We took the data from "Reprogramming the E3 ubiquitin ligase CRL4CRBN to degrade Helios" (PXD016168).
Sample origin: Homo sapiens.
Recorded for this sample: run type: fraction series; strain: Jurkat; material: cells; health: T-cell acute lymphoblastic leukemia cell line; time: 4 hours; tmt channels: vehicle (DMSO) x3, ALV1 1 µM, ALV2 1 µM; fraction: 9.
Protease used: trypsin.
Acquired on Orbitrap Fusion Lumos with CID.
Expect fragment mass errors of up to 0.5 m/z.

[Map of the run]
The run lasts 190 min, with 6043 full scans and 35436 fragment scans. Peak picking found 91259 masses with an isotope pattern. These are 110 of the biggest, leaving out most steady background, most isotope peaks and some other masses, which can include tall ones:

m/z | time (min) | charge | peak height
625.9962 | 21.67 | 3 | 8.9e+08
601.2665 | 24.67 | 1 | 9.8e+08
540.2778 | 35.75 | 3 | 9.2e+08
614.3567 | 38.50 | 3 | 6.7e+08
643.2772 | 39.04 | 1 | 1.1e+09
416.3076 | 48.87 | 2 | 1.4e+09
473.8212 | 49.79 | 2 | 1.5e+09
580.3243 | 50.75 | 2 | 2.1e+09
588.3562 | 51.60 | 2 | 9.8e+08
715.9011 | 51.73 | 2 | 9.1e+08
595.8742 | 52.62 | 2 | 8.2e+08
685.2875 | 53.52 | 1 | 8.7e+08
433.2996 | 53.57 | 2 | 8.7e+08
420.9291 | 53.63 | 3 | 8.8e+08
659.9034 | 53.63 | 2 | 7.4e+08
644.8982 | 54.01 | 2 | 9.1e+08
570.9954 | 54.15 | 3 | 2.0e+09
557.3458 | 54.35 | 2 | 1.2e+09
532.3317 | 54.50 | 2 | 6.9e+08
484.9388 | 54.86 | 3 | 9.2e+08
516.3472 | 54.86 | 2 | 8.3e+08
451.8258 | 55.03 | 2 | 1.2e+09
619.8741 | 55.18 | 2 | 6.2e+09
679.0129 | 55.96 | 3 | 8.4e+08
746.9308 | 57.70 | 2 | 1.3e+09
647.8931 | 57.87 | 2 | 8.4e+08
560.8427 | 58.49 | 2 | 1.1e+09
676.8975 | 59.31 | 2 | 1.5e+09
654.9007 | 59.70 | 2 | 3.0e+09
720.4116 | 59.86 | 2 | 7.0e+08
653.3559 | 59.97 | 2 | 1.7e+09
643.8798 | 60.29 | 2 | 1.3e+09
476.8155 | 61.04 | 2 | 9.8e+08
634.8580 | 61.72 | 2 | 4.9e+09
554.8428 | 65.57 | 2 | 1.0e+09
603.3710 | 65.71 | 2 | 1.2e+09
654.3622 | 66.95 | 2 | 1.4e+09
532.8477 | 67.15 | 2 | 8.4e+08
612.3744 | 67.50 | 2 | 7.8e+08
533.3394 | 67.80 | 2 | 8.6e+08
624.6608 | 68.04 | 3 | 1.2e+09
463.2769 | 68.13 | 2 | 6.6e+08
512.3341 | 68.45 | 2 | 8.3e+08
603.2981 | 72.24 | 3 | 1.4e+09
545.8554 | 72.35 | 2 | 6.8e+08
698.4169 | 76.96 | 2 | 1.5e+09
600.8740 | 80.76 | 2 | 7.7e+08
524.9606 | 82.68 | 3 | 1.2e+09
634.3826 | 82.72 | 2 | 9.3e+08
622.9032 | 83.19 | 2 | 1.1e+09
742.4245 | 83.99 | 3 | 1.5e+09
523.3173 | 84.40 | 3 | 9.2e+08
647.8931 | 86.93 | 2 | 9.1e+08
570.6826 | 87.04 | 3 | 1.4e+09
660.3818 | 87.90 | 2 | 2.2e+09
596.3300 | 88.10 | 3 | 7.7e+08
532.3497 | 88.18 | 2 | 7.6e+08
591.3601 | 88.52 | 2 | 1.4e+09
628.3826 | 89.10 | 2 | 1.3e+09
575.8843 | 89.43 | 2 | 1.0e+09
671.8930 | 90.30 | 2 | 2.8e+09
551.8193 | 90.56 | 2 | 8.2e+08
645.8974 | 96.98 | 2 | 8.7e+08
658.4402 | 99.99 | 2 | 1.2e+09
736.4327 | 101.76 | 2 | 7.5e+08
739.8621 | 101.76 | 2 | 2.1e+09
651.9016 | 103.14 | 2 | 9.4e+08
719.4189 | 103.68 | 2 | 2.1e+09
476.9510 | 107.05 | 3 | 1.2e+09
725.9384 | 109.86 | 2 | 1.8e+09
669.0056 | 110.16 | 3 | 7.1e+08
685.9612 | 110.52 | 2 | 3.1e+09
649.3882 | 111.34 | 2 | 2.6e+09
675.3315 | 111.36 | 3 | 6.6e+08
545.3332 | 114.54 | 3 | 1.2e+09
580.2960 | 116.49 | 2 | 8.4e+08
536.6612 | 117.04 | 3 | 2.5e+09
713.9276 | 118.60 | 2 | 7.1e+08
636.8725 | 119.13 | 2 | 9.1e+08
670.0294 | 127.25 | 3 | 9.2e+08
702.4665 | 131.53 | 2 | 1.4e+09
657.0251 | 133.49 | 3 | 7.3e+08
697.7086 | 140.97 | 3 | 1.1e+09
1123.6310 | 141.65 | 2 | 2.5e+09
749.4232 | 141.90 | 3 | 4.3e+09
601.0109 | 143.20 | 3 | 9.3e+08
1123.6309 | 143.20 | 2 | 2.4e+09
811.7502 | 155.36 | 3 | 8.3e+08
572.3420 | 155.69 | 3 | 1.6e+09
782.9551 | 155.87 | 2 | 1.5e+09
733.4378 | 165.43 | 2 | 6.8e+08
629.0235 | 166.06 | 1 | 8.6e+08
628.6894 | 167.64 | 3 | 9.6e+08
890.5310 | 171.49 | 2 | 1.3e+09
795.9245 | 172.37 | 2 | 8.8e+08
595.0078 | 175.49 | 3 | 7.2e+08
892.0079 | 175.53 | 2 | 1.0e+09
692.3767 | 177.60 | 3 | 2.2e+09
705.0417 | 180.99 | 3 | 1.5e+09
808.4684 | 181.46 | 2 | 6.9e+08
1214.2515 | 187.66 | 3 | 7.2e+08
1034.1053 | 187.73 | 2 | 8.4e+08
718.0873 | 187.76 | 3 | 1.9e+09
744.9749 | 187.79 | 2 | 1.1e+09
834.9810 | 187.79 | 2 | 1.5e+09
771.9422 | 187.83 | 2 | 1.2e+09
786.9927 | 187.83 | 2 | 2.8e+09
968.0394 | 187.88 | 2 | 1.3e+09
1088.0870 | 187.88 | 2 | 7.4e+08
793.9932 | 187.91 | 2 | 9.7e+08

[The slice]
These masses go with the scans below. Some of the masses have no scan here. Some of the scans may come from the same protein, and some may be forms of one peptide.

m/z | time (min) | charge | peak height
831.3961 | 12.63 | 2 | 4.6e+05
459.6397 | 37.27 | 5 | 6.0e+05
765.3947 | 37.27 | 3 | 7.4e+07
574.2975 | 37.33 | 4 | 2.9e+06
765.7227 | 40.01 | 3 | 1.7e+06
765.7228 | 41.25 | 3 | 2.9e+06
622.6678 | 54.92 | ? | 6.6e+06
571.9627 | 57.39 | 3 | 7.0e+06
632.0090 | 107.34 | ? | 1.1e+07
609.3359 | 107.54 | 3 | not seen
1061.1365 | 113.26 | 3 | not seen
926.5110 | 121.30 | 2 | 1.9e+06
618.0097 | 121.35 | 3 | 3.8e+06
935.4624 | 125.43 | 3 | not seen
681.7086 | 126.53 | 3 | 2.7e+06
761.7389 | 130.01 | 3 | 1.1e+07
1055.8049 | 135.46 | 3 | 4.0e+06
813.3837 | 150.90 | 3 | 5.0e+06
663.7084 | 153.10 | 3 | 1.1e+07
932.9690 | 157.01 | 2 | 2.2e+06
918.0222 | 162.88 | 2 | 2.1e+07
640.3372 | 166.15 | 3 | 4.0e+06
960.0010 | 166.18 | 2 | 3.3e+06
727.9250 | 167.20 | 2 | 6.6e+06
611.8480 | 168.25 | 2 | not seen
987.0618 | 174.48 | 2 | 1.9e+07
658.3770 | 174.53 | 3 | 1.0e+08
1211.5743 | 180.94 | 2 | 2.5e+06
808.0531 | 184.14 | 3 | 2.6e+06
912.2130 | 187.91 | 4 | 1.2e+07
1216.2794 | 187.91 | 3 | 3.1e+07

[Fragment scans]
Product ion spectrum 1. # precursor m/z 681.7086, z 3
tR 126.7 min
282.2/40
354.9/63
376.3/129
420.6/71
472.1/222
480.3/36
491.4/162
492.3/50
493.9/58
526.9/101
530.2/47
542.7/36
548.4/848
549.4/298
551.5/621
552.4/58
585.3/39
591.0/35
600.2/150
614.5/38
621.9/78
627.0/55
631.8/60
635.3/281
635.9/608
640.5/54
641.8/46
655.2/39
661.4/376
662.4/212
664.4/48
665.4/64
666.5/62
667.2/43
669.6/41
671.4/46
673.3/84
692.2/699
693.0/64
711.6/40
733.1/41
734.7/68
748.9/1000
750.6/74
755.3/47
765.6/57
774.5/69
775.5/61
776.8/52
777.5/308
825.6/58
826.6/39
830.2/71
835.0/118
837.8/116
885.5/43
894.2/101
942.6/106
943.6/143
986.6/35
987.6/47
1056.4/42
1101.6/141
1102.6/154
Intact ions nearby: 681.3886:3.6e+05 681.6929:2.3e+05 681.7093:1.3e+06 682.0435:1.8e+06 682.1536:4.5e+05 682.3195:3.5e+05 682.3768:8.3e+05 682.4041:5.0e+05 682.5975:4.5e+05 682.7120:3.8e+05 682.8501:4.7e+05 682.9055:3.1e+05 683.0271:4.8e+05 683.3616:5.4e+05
Likeliest peptide: [TMT6plex]-IHNNMFDPALIGDK[TMT6plex]
P(correct): 99%
Close rivals: none close
Source protein: MAP kinase-activating death domain protein (MADD, Q8WXG6)
Annotated peaks: y1 (376.3), y2 (491.4), y3 (548.4), y4 (661.4), y5 (774.5), y7 (942.6), y7²⁺ (472.1), b2 (480.3), b6 (986.6), b7 (1101.6), b7²⁺ (551.5), b8²⁺ (600.2), b9²⁺ (635.3), b10²⁺ (692.2), b11²⁺ (748.9), y2 isotope (492.3), y3 isotope (549.4), y4 isotope (662.4)

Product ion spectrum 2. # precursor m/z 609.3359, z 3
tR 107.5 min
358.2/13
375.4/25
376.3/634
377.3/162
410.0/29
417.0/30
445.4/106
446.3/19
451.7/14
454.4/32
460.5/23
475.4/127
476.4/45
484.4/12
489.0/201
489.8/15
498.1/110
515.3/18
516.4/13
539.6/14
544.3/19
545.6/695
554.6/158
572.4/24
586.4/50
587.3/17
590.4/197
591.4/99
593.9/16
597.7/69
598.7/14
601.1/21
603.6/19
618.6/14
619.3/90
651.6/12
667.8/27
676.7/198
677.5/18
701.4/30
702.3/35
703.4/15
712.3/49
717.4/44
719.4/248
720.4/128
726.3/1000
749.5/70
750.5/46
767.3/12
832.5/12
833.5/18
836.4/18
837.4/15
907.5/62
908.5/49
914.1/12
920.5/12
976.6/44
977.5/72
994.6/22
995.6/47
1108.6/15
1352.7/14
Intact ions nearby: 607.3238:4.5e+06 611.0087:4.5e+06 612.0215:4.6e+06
Likeliest peptide: [TMT6plex]-DVAAYSASLEDVK[TMT6plex]
P(correct): 99%
Close rivals: none close
Source protein: Tuberin (TSC2, P49815)
Annotated peaks: y1 (376.3), y2 (475.4), y3 (590.4), y4 (719.4), y6²⁺ (460.5), b4 (586.4), b5 (749.5), b7 (907.5), b7²⁺ (454.4), b8 (994.6), b8²⁺ (498.1), b9²⁺ (554.6), b10²⁺ (619.3), b11²⁺ (676.7), b12²⁺ (726.3), y3-H2O (572.4), y4-H2O (701.4), y4-NH3 (702.3), b6-H2O²⁺ (410.0), b7-H2O²⁺ (445.4), b8-H2O (976.6), b8-H2O²⁺ (489.0), b9-H2O²⁺ (545.6), y1 isotope (377.3), y2 isotope (476.4), b4 isotope (587.3), y3 isotope (591.4), y4-NH3 isotope (703.4), y4 isotope (720.4)

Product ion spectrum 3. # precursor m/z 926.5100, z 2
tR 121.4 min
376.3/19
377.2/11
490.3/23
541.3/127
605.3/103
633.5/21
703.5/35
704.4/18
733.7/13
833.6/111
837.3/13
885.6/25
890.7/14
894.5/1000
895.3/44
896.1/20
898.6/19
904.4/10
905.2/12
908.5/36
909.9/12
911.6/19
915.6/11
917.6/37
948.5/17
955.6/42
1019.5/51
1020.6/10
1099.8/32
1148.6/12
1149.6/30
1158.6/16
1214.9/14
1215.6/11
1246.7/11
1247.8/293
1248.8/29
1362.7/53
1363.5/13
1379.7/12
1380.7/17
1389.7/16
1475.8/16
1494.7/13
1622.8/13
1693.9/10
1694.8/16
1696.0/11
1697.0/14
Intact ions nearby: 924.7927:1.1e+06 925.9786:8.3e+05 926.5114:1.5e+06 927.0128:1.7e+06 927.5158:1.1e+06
Likeliest peptide: [TMT6plex]-M[Oxidation]LN[Deamidated]GLEDSIGLSK[TMT6plex]
P(correct): 99%
Close rivals: none close
Source protein: Leucine-rich PPR motif-containing protein, mitochondrial (LRPPRC, P42704)
Annotated peaks: y1 (376.3), y4 (633.5), y6 (833.6), y10 (1247.8), y11 (1362.7), b2 (490.3), b3 (605.3), b6 (904.4), b7 (1019.5), parent-H2O²⁺ (917.6), b7 isotope (1020.6), y10 isotope (1248.8), y11 isotope (1363.5)

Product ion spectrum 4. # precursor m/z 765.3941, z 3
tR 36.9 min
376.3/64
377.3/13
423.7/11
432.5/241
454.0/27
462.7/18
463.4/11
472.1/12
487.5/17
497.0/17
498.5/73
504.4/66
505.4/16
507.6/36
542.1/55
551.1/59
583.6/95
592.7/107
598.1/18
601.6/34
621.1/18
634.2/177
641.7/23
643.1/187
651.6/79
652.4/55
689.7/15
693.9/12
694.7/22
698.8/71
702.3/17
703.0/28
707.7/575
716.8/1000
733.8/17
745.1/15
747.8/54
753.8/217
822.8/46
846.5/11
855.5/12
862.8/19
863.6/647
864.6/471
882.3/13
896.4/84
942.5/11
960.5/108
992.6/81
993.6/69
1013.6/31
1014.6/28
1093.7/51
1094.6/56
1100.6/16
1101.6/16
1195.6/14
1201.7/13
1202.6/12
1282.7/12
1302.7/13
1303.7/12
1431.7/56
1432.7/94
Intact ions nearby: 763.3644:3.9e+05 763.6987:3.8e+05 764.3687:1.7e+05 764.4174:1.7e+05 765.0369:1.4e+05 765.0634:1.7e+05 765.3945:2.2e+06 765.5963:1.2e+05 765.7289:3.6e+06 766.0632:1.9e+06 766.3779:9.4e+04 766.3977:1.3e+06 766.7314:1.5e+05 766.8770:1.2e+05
Likeliest peptide: [TMT6plex]-HSLNSSSASTTEPDFQK[TMT6plex]
P(correct): 99%
Close rivals: none close
Source protein: Leucine-rich PPR motif-containing protein, mitochondrial (LRPPRC, P42704)
Annotated peaks: y1 (376.3), y2 (504.4), y3 (651.6), y5 (863.6), y5²⁺ (432.5), y6 (992.6), y7 (1093.7), y9²⁺ (641.7), b8 (1013.6), b8²⁺ (507.6), b9 (1100.6), b9²⁺ (551.1), b10 (1201.7), b10²⁺ (601.6), b11 (1302.7), b12 (1431.7), b12²⁺ (716.8), b15²⁺ (896.4), b8-H2O²⁺ (498.5), b11-H2O²⁺ (643.1), b10-H2O²⁺ or b10-NH3²⁺ (592.7), b12-H2O²⁺ or b12-NH3²⁺ (707.7), y1 isotope (377.3), y2 isotope (505.4), b10 isotope (1202.6), b11 isotope (1303.7)

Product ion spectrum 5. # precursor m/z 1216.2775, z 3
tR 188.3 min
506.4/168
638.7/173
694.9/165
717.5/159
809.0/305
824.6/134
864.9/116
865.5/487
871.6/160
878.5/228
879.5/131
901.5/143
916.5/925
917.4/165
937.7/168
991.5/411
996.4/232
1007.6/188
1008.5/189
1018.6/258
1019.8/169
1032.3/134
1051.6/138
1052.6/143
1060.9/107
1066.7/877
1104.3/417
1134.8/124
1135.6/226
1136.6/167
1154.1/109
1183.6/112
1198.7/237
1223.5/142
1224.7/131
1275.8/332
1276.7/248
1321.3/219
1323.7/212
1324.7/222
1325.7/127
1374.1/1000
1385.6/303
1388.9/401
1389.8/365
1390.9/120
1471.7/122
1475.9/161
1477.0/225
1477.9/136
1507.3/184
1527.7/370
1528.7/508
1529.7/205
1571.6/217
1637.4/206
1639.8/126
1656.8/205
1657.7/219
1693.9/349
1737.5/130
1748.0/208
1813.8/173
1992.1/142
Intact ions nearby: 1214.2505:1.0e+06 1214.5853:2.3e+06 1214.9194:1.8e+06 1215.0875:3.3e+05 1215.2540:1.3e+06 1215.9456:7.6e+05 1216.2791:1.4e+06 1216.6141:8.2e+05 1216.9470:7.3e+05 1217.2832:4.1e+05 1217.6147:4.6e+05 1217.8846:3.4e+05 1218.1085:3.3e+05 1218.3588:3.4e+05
Likeliest peptide: [TMT6plex]-LFQVSTLDAALSGTLSGVEGFTSQEDQ[Deamidated]EMLSR
P(correct): 45%
Close rivals: [TMT6plex]-LFQVSTLDAALSGTLSGVEGFTSQ[Deamidated]EDQEMLSR, probability 30%; [TMT6plex]-LFQVSTLDAALSGTLSGVEGFTSQEDQEMLSR selected as M+1, probability 15%
Source protein: DNA replication licensing factor MCM5 (MCM5, P33992)
Annotated peaks for the leading candidate: y4 (506.4), y8 (1008.5), y9 (1136.6), y10 (1223.5), y11 (1324.7), y12 (1471.7), y13 (1528.7), y14 (1657.7), y16 (1813.8), y18²⁺ (1007.6), b4 (717.5), b7 (1018.6), b10 (1275.8), b11 (1388.9), b11²⁺ (694.9), b12 (1475.9), b28²⁺ (1571.6), y14-H2O (1639.8), b7 isotope (1019.8), y10 isotope (1224.7), b10 isotope (1276.7), y11 isotope (1325.7), b11 isotope (1389.8), y13 isotope (1529.7)

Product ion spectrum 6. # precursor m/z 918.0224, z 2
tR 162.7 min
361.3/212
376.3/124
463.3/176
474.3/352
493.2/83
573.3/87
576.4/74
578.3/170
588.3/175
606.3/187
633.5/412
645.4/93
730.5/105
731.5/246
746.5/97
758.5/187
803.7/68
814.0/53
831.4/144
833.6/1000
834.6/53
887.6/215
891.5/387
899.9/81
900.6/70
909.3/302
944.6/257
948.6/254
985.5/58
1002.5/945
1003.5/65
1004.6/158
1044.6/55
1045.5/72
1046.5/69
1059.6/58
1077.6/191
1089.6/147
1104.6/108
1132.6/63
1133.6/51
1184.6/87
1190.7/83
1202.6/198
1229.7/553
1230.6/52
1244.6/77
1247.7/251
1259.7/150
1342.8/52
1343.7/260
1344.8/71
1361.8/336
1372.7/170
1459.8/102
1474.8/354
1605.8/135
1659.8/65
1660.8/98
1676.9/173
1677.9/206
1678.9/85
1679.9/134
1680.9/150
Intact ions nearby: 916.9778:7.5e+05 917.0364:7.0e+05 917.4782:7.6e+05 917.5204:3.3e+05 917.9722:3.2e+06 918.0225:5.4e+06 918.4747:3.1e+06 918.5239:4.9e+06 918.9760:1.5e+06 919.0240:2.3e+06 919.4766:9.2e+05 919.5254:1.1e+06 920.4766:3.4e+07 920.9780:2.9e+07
Compared with scan 3, this peptide measures about 16.98 Da lighter. Recurring here: that scan's y1, y4, y6 and y10. Shifted by that mass: scan 3's b3 to 588.3, b6 to 887.6, b7 to 1002.5.
Likeliest peptide: [TMT6plex]-MLNGLEDSIGLSK[TMT6plex]
P(correct): 99%
Close rivals: none close
Source protein: Leucine-rich PPR motif-containing protein, mitochondrial (LRPPRC, P42704)
Annotated peaks: y1 (376.3), y2 (463.3), y3 (576.4), y4 (633.5), y5 (746.5), y6 (833.6), y7 (948.6), y8 (1077.6), y9 (1190.7), y10 (1247.7), y11 (1361.8), y12 (1474.8), b1 (361.3), b2 (474.3), b3 (588.3), b4 (645.4), b5 (758.5), b6 (887.6), b7 (1002.5), b8 (1089.6), b9 (1202.6), b10 (1259.7), b11 (1372.7), b12 (1459.8), y8-H2O (1059.6), y11-H2O (1343.7), b7-NH3 (985.5), b9-H2O (1184.6), a5 (730.5), parent-H2O²⁺ (909.3), y6 isotope (834.6), b7 isotope (1003.5)

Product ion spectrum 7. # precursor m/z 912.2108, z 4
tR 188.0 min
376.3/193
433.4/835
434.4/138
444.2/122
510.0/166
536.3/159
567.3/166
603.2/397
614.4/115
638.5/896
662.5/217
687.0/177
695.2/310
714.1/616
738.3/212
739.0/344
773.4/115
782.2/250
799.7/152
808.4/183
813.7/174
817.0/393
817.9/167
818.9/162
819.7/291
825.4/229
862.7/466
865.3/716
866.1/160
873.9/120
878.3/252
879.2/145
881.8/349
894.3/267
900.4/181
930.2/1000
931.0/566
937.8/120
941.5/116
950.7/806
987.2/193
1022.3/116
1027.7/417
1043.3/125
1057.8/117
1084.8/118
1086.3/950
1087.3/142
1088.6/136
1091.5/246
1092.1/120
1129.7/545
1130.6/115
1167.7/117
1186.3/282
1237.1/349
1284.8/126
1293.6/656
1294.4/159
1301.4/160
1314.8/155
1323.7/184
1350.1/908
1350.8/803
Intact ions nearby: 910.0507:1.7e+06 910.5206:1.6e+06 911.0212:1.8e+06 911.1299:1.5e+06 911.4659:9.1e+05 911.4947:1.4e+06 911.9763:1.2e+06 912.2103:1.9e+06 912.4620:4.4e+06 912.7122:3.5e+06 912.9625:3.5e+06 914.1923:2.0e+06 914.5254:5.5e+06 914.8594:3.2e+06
Likeliest peptide: [TMT6plex]-LFQVSTLDAALSGTLSGVEGFTSQEDQEMLSR
P(correct): 90%
Close rivals: none close
Source protein: DNA replication licensing factor MCM5 (MCM5, P33992)
Annotated peaks: y11 (1323.7), y11²⁺ (662.5), y17²⁺ (950.7), y19²⁺ (1057.8), y20²⁺ (1086.3), y21²⁺ (1129.7), y22²⁺ (1186.3), y25²⁺ (1314.8), y7 or y15²⁺ (878.3)

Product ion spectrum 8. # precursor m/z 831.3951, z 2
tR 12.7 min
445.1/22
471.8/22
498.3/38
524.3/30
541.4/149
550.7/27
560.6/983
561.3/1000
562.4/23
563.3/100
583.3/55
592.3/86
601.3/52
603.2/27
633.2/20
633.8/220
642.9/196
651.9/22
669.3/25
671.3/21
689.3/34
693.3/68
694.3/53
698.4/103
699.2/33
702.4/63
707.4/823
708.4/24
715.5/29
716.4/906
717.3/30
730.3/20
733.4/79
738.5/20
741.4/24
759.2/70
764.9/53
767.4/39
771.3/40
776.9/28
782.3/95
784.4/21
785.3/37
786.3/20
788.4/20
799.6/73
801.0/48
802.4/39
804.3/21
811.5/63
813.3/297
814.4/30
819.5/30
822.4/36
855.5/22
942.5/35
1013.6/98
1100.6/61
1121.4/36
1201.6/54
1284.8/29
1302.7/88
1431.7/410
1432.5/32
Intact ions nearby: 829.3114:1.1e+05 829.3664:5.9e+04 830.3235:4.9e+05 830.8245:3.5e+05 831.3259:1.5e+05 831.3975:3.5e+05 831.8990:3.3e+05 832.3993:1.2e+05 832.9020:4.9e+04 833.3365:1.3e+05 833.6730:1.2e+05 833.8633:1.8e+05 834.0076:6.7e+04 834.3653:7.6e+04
Against scan 4, this peptide measures about 632.38 Da lighter. The peaks in common include scan 4's b8, b9, b10, b11, b12 and b12²⁺.
Likeliest peptide: [TMT6plex]-HSLNSSSASTTEPD
P(correct): 99%
Close rivals: none close
Source protein: Leucine-rich PPR motif-containing protein, mitochondrial (LRPPRC, P42704)
Annotated peaks: b6 (855.5), b7 (942.5), b8 (1013.6), b9 (1100.6), b10 (1201.6), b11 (1302.7), b12 (1431.7), b12²⁺ (716.4), y7-H2O (702.4), b10-H2O²⁺ (592.3), b11-H2O (1284.8), b11-H2O²⁺ (642.9), b12-H2O²⁺ (707.4), parent-H2O²⁺ (822.4), b12 isotope (1432.5)

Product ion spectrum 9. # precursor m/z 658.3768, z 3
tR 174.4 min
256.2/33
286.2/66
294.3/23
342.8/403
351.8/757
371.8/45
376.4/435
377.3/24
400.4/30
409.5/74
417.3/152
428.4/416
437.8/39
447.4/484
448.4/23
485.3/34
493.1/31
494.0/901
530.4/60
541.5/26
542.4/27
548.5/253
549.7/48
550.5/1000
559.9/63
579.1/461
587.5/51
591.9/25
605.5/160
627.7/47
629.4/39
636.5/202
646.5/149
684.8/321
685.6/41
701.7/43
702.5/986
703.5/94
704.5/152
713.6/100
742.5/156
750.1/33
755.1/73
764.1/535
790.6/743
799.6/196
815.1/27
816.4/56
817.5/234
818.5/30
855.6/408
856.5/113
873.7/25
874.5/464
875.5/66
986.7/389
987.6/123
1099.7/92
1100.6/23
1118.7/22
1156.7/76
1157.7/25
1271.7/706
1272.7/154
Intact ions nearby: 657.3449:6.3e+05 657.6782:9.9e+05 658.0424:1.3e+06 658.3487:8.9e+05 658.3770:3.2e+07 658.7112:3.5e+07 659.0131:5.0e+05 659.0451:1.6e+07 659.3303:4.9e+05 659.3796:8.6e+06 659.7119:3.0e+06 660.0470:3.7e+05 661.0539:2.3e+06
Likeliest peptide: [TMT6plex]-GDINLLMLGDPGTAK[TMT6plex]
P(correct): 99%
Close rivals: none close
Source protein: DNA replication licensing factor MCM5 (MCM5, P33992)
Annotated peaks: y1 (376.4), y2 (447.4), y3 (548.5), y4 (605.5), y5 (702.5), y5²⁺ (351.8), y6 (817.5), y6²⁺ (409.5), y7 (874.5), y7²⁺ (437.8), y9 (1118.7), y9²⁺ (559.9), b4 (629.4), b5 (742.5), b6 (855.6), b7 (986.7), b7²⁺ (494.0), b8 (1099.7), b8²⁺ (550.5), b9 (1156.7), b9²⁺ (579.1), b10 (1271.7), b10²⁺ (636.5), b11²⁺ (684.8), b12²⁺ (713.6), b13²⁺ (764.1), b14²⁺ (799.6), y3-H2O (530.4), y4-H2O (587.5), b8-H2O²⁺ (541.5), b12-H2O²⁺ (704.5), b13-H2O²⁺ (755.1), b14-H2O²⁺ (790.6), y1 isotope (377.3), y2 isotope (448.4), y3 isotope (549.7), y5 isotope (703.5), y6 isotope (818.5), b6 isotope (856.5), y7 isotope (875.5), b9 isotope (1157.7), b10 isotope (1272.7)

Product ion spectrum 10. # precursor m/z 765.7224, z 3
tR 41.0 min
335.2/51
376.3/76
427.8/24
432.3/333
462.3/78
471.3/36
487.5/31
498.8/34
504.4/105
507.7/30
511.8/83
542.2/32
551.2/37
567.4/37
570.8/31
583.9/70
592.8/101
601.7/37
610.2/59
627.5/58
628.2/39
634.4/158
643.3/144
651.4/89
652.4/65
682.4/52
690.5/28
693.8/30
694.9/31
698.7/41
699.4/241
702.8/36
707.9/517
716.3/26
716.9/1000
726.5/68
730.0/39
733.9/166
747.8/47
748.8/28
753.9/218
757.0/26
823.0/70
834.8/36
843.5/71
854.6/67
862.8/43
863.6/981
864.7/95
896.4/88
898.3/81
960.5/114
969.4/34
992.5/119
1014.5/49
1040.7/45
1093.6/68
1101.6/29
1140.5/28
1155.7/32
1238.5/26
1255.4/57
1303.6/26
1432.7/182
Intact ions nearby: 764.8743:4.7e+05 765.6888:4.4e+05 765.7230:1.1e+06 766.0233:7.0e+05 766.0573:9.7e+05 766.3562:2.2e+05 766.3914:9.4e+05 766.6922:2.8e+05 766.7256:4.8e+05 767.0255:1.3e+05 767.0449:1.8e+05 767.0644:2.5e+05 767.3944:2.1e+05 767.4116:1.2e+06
Compared with scan 4, this peptide measures about 0.98 Da heavier. Shared peaks include scan 4's b15²⁺, y1, y2, y3, y5, y5²⁺, y6 and y7.
Likeliest peptide: [TMT6plex]-HSLN[Deamidated]SSSASTTEPDFQK[TMT6plex]
P(correct): 95%
Close rivals: none close
Source protein: Leucine-rich PPR motif-containing protein, mitochondrial (LRPPRC, P42704)
Annotated peaks: y1 (376.3), y2 (504.4), y3 (651.4), y5 (863.6), y5²⁺ (432.3), y6 (992.5), y7 (1093.6), b3 (567.4), b4 (682.4), b8 (1014.5), b8²⁺ (507.7), b9 (1101.6), b9²⁺ (551.2), b10²⁺ (601.7), b11 (1303.6), b12 (1432.7), b12²⁺ (716.9), b14²⁺ (823.0), b15²⁺ (896.4), b16²⁺ (960.5), y3-NH3 (634.4), b8-H2O²⁺ (498.8), b10-H2O²⁺ (592.8), b11-H2O²⁺ (643.3), b12-H2O²⁺ (707.9), y5 isotope (864.7)

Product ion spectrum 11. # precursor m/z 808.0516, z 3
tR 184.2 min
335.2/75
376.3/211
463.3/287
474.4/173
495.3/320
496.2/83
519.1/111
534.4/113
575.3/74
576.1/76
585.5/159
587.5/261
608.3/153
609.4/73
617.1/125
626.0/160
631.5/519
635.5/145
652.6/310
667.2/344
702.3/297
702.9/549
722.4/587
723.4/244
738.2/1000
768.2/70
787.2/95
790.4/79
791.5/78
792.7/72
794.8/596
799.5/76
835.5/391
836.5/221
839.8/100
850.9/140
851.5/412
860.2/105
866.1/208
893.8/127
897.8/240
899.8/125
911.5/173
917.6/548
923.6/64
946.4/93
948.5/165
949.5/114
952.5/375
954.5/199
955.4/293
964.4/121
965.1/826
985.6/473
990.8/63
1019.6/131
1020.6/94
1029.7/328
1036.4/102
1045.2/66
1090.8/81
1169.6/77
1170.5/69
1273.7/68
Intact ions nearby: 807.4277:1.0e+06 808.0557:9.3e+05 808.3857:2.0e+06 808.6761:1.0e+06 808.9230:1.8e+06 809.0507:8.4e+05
Likeliest peptide: [TMT6plex]-YESDMVTGGYAALINLC[Carbamidomethyl]C[Carbamidomethyl]R
P(correct): 90%
Close rivals: none close
Source protein: Leucine-rich PPR motif-containing protein, mitochondrial (LRPPRC, P42704)
Annotated peaks: y2 (335.2), y3 (495.3), y4 (608.3), y5 (722.4), y6 (835.5), y7 (948.5), y8 (1019.6), y9 (1090.8), b6 (954.5), b9 (1169.6), b9²⁺ (585.5), b10²⁺ (667.2), b11²⁺ (702.3), b12²⁺ (738.2), b13²⁺ (794.8), b14²⁺ (850.9), b16²⁺ (964.4), y3 isotope (496.2), y5 isotope (723.4), y6 isotope (836.5), y7 isotope (949.5), y8 isotope (1020.6), b9 isotope (1170.5)

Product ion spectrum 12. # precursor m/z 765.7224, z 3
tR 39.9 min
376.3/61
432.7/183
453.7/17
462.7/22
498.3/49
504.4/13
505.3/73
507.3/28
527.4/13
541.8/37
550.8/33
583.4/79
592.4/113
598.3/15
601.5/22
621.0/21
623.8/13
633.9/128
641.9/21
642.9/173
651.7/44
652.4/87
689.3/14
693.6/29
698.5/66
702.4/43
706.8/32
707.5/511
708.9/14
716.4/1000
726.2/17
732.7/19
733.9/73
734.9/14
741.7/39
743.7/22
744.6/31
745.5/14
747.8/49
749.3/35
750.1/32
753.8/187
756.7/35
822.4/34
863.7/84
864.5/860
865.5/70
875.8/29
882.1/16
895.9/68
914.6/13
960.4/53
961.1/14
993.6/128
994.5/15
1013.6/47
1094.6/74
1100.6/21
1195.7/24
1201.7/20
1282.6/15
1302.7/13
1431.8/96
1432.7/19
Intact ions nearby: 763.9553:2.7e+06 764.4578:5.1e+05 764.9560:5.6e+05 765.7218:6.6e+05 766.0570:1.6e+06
The same precursor as scan 10. A modification may sit on another residue here, which would move the fragments between the two sites. Recurring here: scan 10's b8²⁺, b9²⁺, b10²⁺, b12²⁺, b16²⁺, y1 and y5²⁺.
Likeliest peptide: [TMT6plex]-HSLNSSSASTTEPDFQ[Deamidated]K[TMT6plex]
P(correct): 99%
Close rivals: none close
Source protein: Leucine-rich PPR motif-containing protein, mitochondrial (LRPPRC, P42704)
Annotated peaks: y1 (376.3), y2 (505.3), y3 (652.4), y5 (864.5), y5²⁺ (432.7), y6 (993.6), y7 (1094.6), y8 (1195.7), y9²⁺ (641.9), b8 (1013.6), b8²⁺ (507.3), b9 (1100.6), b9²⁺ (550.8), b10 (1201.7), b10²⁺ (601.5), b11 (1302.7), b12 (1431.8), b12²⁺ (716.4), b14²⁺ (822.4), b15²⁺ (895.9), b16²⁺ (960.4), b8-H2O²⁺ (498.3), b9-H2O²⁺ (541.8), b10-H2O²⁺ (592.4), b11-H2O²⁺ (642.9), b12-H2O²⁺ (707.5), y5 isotope (865.5), y6 isotope (994.5), b12 isotope (1432.7)

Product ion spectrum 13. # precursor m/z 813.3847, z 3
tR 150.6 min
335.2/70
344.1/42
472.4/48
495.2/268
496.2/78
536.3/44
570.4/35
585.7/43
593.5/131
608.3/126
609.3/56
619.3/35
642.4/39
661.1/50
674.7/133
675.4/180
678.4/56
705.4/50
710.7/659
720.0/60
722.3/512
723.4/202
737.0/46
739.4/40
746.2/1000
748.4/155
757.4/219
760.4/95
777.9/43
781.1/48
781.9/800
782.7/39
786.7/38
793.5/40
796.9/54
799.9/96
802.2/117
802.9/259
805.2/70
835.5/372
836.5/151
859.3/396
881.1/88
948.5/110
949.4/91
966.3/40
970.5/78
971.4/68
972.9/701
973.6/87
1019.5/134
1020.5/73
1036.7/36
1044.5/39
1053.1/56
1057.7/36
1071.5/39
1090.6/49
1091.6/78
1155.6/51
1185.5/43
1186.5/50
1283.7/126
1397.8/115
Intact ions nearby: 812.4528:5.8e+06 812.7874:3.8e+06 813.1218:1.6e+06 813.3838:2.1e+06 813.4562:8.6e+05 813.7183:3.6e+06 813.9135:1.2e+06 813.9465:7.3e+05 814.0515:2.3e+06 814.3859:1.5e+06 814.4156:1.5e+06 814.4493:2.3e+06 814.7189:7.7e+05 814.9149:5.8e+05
Against scan 11, the neutral mass is about 16.00 Da heavier. The peaks in common include that scan's y2, y3, y4, y5, y6, y7, y8 and y9. Shifted by that mass, divided by the ion's charge: that scan's b6 to 970.5, b9 to 1185.5, b9²⁺ to 593.5, b10²⁺ to 674.7, b11²⁺ to 710.7.
Likeliest peptide: [TMT6plex]-YESDM[Oxidation]VTGGYAALINLC[Carbamidomethyl]C[Carbamidomethyl]R
P(correct): 99%
Close rivals: none close
Source protein: Leucine-rich PPR motif-containing protein, mitochondrial (LRPPRC, P42704)
Annotated peaks: y2 (335.2), y3 (495.2), y4 (608.3), y5 (722.3), y6 (835.5), y7 (948.5), y8 (1019.5), y9 (1090.6), b6 (970.5), b7 (1071.5), b9 (1185.5), b9²⁺ (593.5), b10²⁺ (674.7), b11²⁺ (710.7), b12²⁺ (746.2), b13²⁺ (802.2), b14²⁺ (859.3), b16²⁺ (972.9), y5-NH3 (705.4), b12-H2O²⁺ (737.0), b13-H2O²⁺ (793.5), y3 isotope (496.2), y5 isotope (723.4), y6 isotope (836.5), y8 isotope (1020.5)

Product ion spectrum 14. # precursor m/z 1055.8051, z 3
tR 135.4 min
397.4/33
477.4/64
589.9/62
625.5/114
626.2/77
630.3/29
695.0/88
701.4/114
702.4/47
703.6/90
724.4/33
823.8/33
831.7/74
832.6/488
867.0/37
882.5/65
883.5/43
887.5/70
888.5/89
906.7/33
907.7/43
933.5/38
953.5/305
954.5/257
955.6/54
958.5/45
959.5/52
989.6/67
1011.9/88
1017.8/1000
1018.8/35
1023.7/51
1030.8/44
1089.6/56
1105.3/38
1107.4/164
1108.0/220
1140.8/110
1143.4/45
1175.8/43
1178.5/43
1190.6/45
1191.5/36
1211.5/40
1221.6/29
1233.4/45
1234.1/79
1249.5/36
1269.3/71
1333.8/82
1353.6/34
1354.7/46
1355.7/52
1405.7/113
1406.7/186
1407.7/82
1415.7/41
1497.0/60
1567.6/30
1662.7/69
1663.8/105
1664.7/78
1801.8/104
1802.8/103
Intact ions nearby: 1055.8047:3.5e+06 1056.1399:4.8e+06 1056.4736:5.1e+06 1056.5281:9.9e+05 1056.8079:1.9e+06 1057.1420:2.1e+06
Likeliest peptide: [TMT6plex]-QSHAASAAPQASS[Phospho]PPDYTMAWAEYYR
P(correct): 85%
Close rivals: [TMT6plex]-QSHAASAAPQAS[Phospho]SPPDYTMAWAEYYR, probability 10%
Localization is not certain.
Source protein: Far upstream element-binding protein 3 (FUBP3, Q96I24)
Annotated peaks for the leading candidate: y4 (630.3), y5 (701.4), y6 (887.5), y7 (958.5), y8 (1089.6), y9 (1190.6), y10 (1353.6), y13 (1662.7), y18²⁺ (1107.4), b5 (724.4), b7 (882.5), b8 (953.5), b8²⁺ (477.4), b10 (1178.5), b10²⁺ (589.9), b11 (1249.5), b11²⁺ (625.5), y25-H3PO4²⁺ (1355.7), b13-H3PO4²⁺ (703.6), b13-H3PO4 or b24-H2O²⁺ (1405.7), y5 isotope (702.4), b7 isotope (883.5), y9 isotope (1191.5)

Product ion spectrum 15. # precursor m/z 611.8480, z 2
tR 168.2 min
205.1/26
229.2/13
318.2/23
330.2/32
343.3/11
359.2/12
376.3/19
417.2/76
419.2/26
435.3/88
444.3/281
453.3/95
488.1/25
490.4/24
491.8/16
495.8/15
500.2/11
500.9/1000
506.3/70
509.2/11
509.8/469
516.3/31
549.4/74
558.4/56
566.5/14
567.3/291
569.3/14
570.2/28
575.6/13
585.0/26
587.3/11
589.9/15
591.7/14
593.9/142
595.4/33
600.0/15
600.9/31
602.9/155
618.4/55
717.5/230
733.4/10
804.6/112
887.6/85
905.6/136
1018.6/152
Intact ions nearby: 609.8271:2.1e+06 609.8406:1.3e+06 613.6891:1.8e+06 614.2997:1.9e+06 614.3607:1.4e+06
Likeliest peptide: [TMT6plex]-LFQVSTLDA
P(correct): 99%
Close rivals: none close
Source protein: DNA replication licensing factor MCM5 (MCM5, P33992)
Annotated peaks: y2 (205.1), y3 (318.2), y4 (419.2), y5 (506.3), b1 (343.3), b2 (490.4), b3 (618.4), b4 (717.5), b5 (804.6), b6 (905.6), b7 (1018.6), b6-H2O (887.6), parent-H2O²⁺ (602.9)

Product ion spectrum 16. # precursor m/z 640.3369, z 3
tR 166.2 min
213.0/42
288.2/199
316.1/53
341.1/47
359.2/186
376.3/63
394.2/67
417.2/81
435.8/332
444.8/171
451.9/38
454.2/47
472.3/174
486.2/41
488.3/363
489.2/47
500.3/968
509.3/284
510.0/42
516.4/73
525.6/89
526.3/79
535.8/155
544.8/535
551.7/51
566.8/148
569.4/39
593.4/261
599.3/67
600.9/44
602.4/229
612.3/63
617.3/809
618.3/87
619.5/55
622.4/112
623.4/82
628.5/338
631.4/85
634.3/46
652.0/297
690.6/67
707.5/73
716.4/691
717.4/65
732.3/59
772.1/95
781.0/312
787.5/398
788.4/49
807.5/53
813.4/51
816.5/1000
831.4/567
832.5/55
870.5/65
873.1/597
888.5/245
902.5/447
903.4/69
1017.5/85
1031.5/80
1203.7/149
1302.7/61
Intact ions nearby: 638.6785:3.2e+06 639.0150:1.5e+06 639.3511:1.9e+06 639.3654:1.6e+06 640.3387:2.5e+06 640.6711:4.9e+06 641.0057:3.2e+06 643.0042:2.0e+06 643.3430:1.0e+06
Likeliest peptide: [TMT6plex]-LQ[Deamidated]PFATEADVEEALR
P(correct): 95%
Close rivals: none close
Source protein: DNA replication licensing factor MCM5 (MCM5, P33992)
Annotated peaks: y2 (288.2), y3 (359.2), y4 (488.3), y5 (617.3), y7 (831.4), y8 (902.5), y8²⁺ (451.9), y9 (1031.5), y9²⁺ (516.4), y10²⁺ (566.8), b2 (472.3), b3 (569.4), b5 (787.5), b6 (888.5), b6²⁺ (444.8), b7 (1017.5), b7²⁺ (509.3), b8²⁺ (544.8), b10 (1302.7), b10²⁺ (652.0), b12²⁺ (781.0), b13²⁺ (816.5), b14²⁺ (873.1), y5-H2O (599.3), y7-H2O (813.4), b2-H2O (454.2), b6-H2O (870.5), b7-H2O²⁺ (500.3), b8-H2O²⁺ (535.8), b11-H2O²⁺ (707.5), b12-H2O²⁺ (772.1), b13-H2O²⁺ (807.5), b9-H2O²⁺ or y11-H2O²⁺ (593.4), y11²⁺ or b9²⁺ (602.4), y6 or b4 (716.4), y11 or b9 (1203.7), y4 isotope (489.2), y5 isotope (618.3), b5 isotope (788.4), y7 isotope (832.5), y8 isotope (903.4)

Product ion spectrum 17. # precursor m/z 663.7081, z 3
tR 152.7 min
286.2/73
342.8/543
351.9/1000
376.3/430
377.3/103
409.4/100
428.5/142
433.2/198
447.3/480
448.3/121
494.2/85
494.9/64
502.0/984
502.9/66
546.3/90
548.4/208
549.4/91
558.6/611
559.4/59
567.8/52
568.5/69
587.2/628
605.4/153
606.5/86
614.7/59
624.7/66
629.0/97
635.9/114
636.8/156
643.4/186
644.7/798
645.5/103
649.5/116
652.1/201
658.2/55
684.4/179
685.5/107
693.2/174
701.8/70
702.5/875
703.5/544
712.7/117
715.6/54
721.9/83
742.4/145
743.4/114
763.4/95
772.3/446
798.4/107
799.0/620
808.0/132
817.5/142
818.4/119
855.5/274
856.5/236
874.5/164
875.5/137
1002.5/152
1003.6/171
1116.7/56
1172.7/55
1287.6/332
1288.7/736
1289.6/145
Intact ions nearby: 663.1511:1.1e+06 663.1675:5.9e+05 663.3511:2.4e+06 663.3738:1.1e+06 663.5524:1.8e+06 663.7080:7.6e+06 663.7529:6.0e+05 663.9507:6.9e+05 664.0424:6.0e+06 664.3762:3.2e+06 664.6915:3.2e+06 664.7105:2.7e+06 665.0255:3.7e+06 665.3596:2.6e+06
Relative to scan 9, this peptide measures about 15.99 Da heavier. The peaks in common include scan 9's y2, y3, y4, y5, y5²⁺, y6, y6²⁺ and y7. Moved by the same mass, divided by the ion's charge: that scan's b7 to 1002.5, b7²⁺ to 502.0, b8²⁺ to 558.6, b9 to 1172.7, b9²⁺ to 587.2.
Likeliest peptide: [TMT6plex]-GDINLLM[Oxidation]LGDPGTAK[TMT6plex]
P(correct): 99%
Close rivals: none close
Source protein: DNA replication licensing factor MCM5 (MCM5, P33992)
Annotated peaks: y1 (376.3), y2 (447.3), y3 (548.4), y4 (605.4), y5 (702.5), y5²⁺ (351.9), y6 (817.5), y6²⁺ (409.4), y7 (874.5), y8²⁺ (494.2), y9²⁺ (567.8), y10²⁺ (624.7), b5 (742.4), b6 (855.5), b7 (1002.5), b7²⁺ (502.0), b8²⁺ (558.6), b9 (1172.7), b9²⁺ (587.2), b10 (1287.6), b10²⁺ (644.7), b11²⁺ (693.2), b12²⁺ (721.9), b13²⁺ (772.3), y9-H2O (1116.7), y1 isotope (377.3), y2 isotope (448.3), y3 isotope (549.4)

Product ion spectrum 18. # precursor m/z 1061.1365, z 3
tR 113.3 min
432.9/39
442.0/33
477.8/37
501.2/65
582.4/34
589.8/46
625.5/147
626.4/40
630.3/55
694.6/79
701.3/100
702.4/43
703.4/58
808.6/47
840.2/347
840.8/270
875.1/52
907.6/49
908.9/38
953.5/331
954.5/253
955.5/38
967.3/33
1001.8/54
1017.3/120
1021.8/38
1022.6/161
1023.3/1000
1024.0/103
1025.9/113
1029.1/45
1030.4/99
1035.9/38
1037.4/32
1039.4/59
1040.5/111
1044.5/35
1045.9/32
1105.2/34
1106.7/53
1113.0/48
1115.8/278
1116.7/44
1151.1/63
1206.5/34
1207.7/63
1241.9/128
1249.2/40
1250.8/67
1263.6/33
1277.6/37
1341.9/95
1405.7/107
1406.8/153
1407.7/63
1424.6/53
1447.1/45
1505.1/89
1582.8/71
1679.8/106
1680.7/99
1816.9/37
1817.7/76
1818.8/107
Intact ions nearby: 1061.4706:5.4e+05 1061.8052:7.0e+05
Compared with scan 14, this peptide measures about 15.99 Da heavier. The peaks in common include scan 14's b8, b10²⁺, b11²⁺, y4 and y5. Shifted by that mass: scan 14's y9 to 1206.5.
Likeliest peptide: [TMT6plex]-QSHAASAAPQASS[Phospho]PPDYTM[Oxidation]AWAEYYR
P(correct): 75%
Close rivals: [TMT6plex]-QSHAASAAPQAS[Phospho]SPPDYTM[Oxidation]AWAEYYR, probability 10%; something else, probability 15%
Localization is not certain.
Source protein: Far upstream element-binding protein 3 (FUBP3, Q96I24)
Annotated peaks for the leading candidate: y3 (501.2), y4 (630.3), y5 (701.3), y9 (1206.5), y13²⁺ (840.2), b3 (582.4), b7²⁺ (442.0), b8 (953.5), b10²⁺ (589.8), b11²⁺ (625.5), y17-H3PO4²⁺ (1017.3), b13-H3PO4 (1405.7), b13-H3PO4²⁺ (703.4), b14-H2O (1582.8), b15-H2O (1679.8), a9 (1022.6), b15-NH3²⁺ or b15-H2O²⁺ (840.8), b18-NH3²⁺ or b18-H2O²⁺ (1030.4), y5 isotope (702.4), b8 isotope (954.5), b15-H2O isotope (1680.7)

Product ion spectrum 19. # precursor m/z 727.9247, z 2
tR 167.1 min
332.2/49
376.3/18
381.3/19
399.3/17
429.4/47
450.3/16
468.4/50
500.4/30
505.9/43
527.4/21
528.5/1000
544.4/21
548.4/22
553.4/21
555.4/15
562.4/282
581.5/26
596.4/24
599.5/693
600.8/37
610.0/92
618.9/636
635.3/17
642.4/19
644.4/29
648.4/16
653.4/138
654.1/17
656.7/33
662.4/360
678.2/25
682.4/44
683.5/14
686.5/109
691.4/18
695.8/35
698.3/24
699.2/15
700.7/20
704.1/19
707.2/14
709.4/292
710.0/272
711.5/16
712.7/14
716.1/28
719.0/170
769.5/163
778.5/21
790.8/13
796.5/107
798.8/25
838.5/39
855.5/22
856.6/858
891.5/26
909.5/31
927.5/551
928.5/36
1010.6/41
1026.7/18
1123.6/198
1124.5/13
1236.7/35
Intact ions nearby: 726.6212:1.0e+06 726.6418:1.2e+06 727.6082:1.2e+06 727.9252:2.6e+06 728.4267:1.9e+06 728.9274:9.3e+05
Likeliest peptide: [TMT6plex]-AQVPGSSPGLLSL
P(correct): 99%
Close rivals: none close
Source protein: THO complex subunit 6 (THOC6, Q86W42)
Annotated peaks: y3 (332.2), y6 (599.5), y7 (686.5), y10 (927.5), b2 (429.4), b3 (528.5), b5 (682.4), b6 (769.5), b7 (856.6), b9 (1010.6), b10 (1123.6), b11 (1236.7), y6-H2O (581.5), y10-H2O (909.5), b7-H2O (838.5), a3 (500.4), parent-H2O²⁺ (719.0), b5 isotope (683.5), y10 isotope (928.5), b10 isotope (1124.5)

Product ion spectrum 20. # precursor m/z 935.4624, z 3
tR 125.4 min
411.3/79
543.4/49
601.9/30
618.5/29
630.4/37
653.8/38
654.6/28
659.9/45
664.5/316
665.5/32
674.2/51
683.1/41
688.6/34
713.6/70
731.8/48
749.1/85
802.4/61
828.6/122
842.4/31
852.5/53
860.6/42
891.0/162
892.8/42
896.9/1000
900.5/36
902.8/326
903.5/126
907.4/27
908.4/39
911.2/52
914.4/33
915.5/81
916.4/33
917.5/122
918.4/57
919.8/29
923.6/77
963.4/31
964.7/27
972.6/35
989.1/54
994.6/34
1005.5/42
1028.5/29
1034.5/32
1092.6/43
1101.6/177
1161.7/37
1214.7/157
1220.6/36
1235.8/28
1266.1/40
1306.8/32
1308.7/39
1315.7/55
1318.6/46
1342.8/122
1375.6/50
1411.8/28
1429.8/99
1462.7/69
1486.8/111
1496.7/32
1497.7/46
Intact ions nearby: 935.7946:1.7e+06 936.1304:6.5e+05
Likeliest peptide: [TMT6plex]-SLLGLDSGELQSGPESSSS[Phospho]PGVHVR
P(correct): 85%
Close rivals: [TMT6plex]-SLLGLDSGELQSGPESSS[Phospho]SPGVHVR, probability 10%
Localization is not certain.
Source protein: Tuberin (TSC2, P49815)
Annotated peaks for the leading candidate: y3 (411.3), y6 (664.5), y9 (1005.5), y10 (1092.6), y12 (1318.6), y13 (1375.6), y14 (1462.7), y14²⁺ (731.8), y16²⁺ (852.5), y19²⁺ (989.1), b3 (543.4), b5 (713.6), b6 (828.6), b7 (915.5), b8 (972.6), b9 (1101.6), b10 (1214.7), b11 (1342.8), b12 (1429.8), b13 (1486.8), b23²⁺ (1266.1), b24²⁺ (1315.7), y9-H3PO4 (907.4), y10-H3PO4 (994.6), y12-H3PO4 (1220.6), y14-H3PO4²⁺ (683.1), b12-H2O (1411.8), y22-H2O³⁺ or y22-NH3³⁺ (749.1), parent-H3PO4³⁺ (902.8), y6 isotope (665.5), b7 isotope (916.4)

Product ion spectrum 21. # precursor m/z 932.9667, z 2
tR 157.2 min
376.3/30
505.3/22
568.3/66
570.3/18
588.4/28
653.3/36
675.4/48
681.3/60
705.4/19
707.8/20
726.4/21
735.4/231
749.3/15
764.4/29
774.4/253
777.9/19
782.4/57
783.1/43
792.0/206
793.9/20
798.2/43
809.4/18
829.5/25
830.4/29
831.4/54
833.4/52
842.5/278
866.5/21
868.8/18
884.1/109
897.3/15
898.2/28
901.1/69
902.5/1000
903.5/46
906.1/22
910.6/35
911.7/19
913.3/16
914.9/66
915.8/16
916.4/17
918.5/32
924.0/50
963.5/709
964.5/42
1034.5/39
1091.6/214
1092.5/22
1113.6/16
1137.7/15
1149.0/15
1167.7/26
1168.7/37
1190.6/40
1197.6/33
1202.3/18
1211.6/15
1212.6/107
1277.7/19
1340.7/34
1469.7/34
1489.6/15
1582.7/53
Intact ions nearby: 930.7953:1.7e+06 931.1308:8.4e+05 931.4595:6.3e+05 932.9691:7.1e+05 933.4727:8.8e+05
Likeliest peptide: [TMT6plex]-GDWSVGAPGGVQEITY
P(correct): 99%
Close rivals: none close
Source protein: Far upstream element-binding protein 3 (FUBP3, Q96I24)
Annotated peaks: y5 (653.3), y7 (809.4), y8 (866.5), y9 (963.5), y10 (1034.5), y11 (1091.6), y12 (1190.6), b3 (588.4), b4 (675.4), b5 (774.4), b6 (831.4), b7 (902.5), b10 (1113.6), b11 (1212.6), b12 (1340.7), b13 (1469.7), b14 (1582.7), y6-NH3 (735.4), b3-H2O (570.3), parent-H2O²⁺ (924.0), b7 isotope (903.5), y9 isotope (964.5), y11 isotope (1092.5)

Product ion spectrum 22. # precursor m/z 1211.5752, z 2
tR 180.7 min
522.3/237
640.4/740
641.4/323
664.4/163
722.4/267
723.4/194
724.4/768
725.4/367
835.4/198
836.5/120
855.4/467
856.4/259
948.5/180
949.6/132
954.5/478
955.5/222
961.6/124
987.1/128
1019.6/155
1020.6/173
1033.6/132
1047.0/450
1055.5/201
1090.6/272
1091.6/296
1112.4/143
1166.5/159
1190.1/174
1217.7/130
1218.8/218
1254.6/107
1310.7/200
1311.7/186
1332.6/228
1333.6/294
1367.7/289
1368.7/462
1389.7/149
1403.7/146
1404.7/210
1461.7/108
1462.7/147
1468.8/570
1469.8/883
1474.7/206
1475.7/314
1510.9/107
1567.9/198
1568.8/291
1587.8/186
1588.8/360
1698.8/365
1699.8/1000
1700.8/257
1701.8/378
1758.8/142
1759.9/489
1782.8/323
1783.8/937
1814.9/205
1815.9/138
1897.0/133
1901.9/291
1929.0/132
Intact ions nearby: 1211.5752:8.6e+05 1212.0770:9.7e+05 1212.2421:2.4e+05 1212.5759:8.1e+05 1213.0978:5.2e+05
Same neutral mass as scan 11, in a different charge state, but 3 min earlier. Shared peaks include scan 11's b6, y5, y6, y7, y8 and y9.
Likeliest peptide: [TMT6plex]-YESDMVTGGYAALINLC[Carbamidomethyl]C[Carbamidomethyl]R
P(correct): 99%
Close rivals: none close
Source protein: Leucine-rich PPR motif-containing protein, mitochondrial (LRPPRC, P42704)
Annotated peaks: y5 (722.4), y6 (835.4), y7 (948.5), y8 (1019.6), y9 (1090.6), y11 (1310.7), y12 (1367.7), y13 (1468.8), y14 (1567.9), y15 (1698.8), b2 (522.3), b4 (724.4), b5 (855.4), b6 (954.5), b7 (1055.5), b10 (1332.6), b11 (1403.7), b12 (1474.7), b13 (1587.8), b15 (1814.9), b4 isotope (725.4), y6 isotope (836.5), b5 isotope (856.4), y7 isotope (949.6), b6 isotope (955.5), y11 isotope (1311.7), b15 isotope (1815.9)

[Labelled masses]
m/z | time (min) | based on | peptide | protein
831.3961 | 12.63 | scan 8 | [TMT6plex]-HSLNSSSASTTEPD | LRPPRC
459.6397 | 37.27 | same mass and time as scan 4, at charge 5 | [TMT6plex]-HSLNSSSASTTEPDFQK[TMT6plex] | LRPPRC
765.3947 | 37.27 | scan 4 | [TMT6plex]-HSLNSSSASTTEPDFQK[TMT6plex] | LRPPRC
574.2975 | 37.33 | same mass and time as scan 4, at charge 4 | [TMT6plex]-HSLNSSSASTTEPDFQK[TMT6plex] | LRPPRC
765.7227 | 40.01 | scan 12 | [TMT6plex]-HSLNSSSASTTEPDFQ[Deamidated]K[TMT6plex] | LRPPRC
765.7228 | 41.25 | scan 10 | [TMT6plex]-HSLN[Deamidated]SSSASTTEPDFQK[TMT6plex] | LRPPRC
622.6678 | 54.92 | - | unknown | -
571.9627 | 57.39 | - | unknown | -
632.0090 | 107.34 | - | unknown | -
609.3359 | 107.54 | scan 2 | [TMT6plex]-DVAAYSASLEDVK[TMT6plex] | TSC2
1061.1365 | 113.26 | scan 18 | [TMT6plex]-QSHAASAAPQASS[Phospho]PPDYTM[Oxidation]AWAEYYR (site uncertain) | FUBP3
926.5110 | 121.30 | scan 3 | [TMT6plex]-M[Oxidation]LN[Deamidated]GLEDSIGLSK[TMT6plex] | LRPPRC
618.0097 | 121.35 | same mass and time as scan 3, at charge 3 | [TMT6plex]-M[Oxidation]LN[Deamidated]GLEDSIGLSK[TMT6plex] | LRPPRC
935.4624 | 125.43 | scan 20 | [TMT6plex]-SLLGLDSGELQSGPESSSS[Phospho]PGVHVR (site uncertain) | TSC2
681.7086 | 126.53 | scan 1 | [TMT6plex]-IHNNMFDPALIGDK[TMT6plex] | MADD
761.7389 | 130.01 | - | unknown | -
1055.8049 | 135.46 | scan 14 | [TMT6plex]-QSHAASAAPQASS[Phospho]PPDYTMAWAEYYR (site uncertain) | FUBP3
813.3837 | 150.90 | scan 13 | [TMT6plex]-YESDM[Oxidation]VTGGYAALINLC[Carbamidomethyl]C[Carbamidomethyl]R | LRPPRC
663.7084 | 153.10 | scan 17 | [TMT6plex]-GDINLLM[Oxidation]LGDPGTAK[TMT6plex] | MCM5
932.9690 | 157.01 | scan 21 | [TMT6plex]-GDWSVGAPGGVQEITY | FUBP3
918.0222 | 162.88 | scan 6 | [TMT6plex]-MLNGLEDSIGLSK[TMT6plex] | LRPPRC
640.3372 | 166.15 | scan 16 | [TMT6plex]-LQ[Deamidated]PFATEADVEEALR | MCM5
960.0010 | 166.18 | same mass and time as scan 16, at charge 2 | [TMT6plex]-LQ[Deamidated]PFATEADVEEALR | MCM5
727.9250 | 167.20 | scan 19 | [TMT6plex]-AQVPGSSPGLLSL | THOC6
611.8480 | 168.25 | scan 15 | [TMT6plex]-LFQVSTLDA | MCM5
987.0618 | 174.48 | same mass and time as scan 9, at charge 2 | [TMT6plex]-GDINLLMLGDPGTAK[TMT6plex] | MCM5
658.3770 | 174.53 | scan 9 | [TMT6plex]-GDINLLMLGDPGTAK[TMT6plex] | MCM5
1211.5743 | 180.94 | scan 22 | [TMT6plex]-YESDMVTGGYAALINLC[Carbamidomethyl]C[Carbamidomethyl]R | LRPPRC
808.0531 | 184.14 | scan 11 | [TMT6plex]-YESDMVTGGYAALINLC[Carbamidomethyl]C[Carbamidomethyl]R | LRPPRC
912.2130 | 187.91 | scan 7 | [TMT6plex]-LFQVSTLDAALSGTLSGVEGFTSQEDQEMLSR | MCM5
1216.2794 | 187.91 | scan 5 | [TMT6plex]-LFQVSTLDAALSGTLSGVEGFTSQEDQ[Deamidated]EMLSR (modification uncertain) | MCM5

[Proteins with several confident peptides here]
- Scans 2 and 20: 2 peptides of Tuberin (TSC2, P49815). These scans cover residues 549-561 and 1079-1103 of its 1807 residues.
- Scans 3, 4, 6, 8, 10, 11, 12, 13 and 22: 4 peptides of Leucine-rich PPR motif-containing protein, mitochondrial (LRPPRC, P42704). These scans cover residues 705-723, 1021-1037 and 1164-1176 of its 1394 residues.
- Scans 5, 7, 9, 15, 16 and 17: 4 peptides of DNA replication licensing factor MCM5 (MCM5, P33992). These scans cover residues 373-387 and 628-674 of its 734 residues.
- Scans 14, 18 and 21: 2 peptides of Far upstream element-binding protein 3 (FUBP3, Q96I24). These scans cover residues 344-359 and 527-552 of its 572 residues.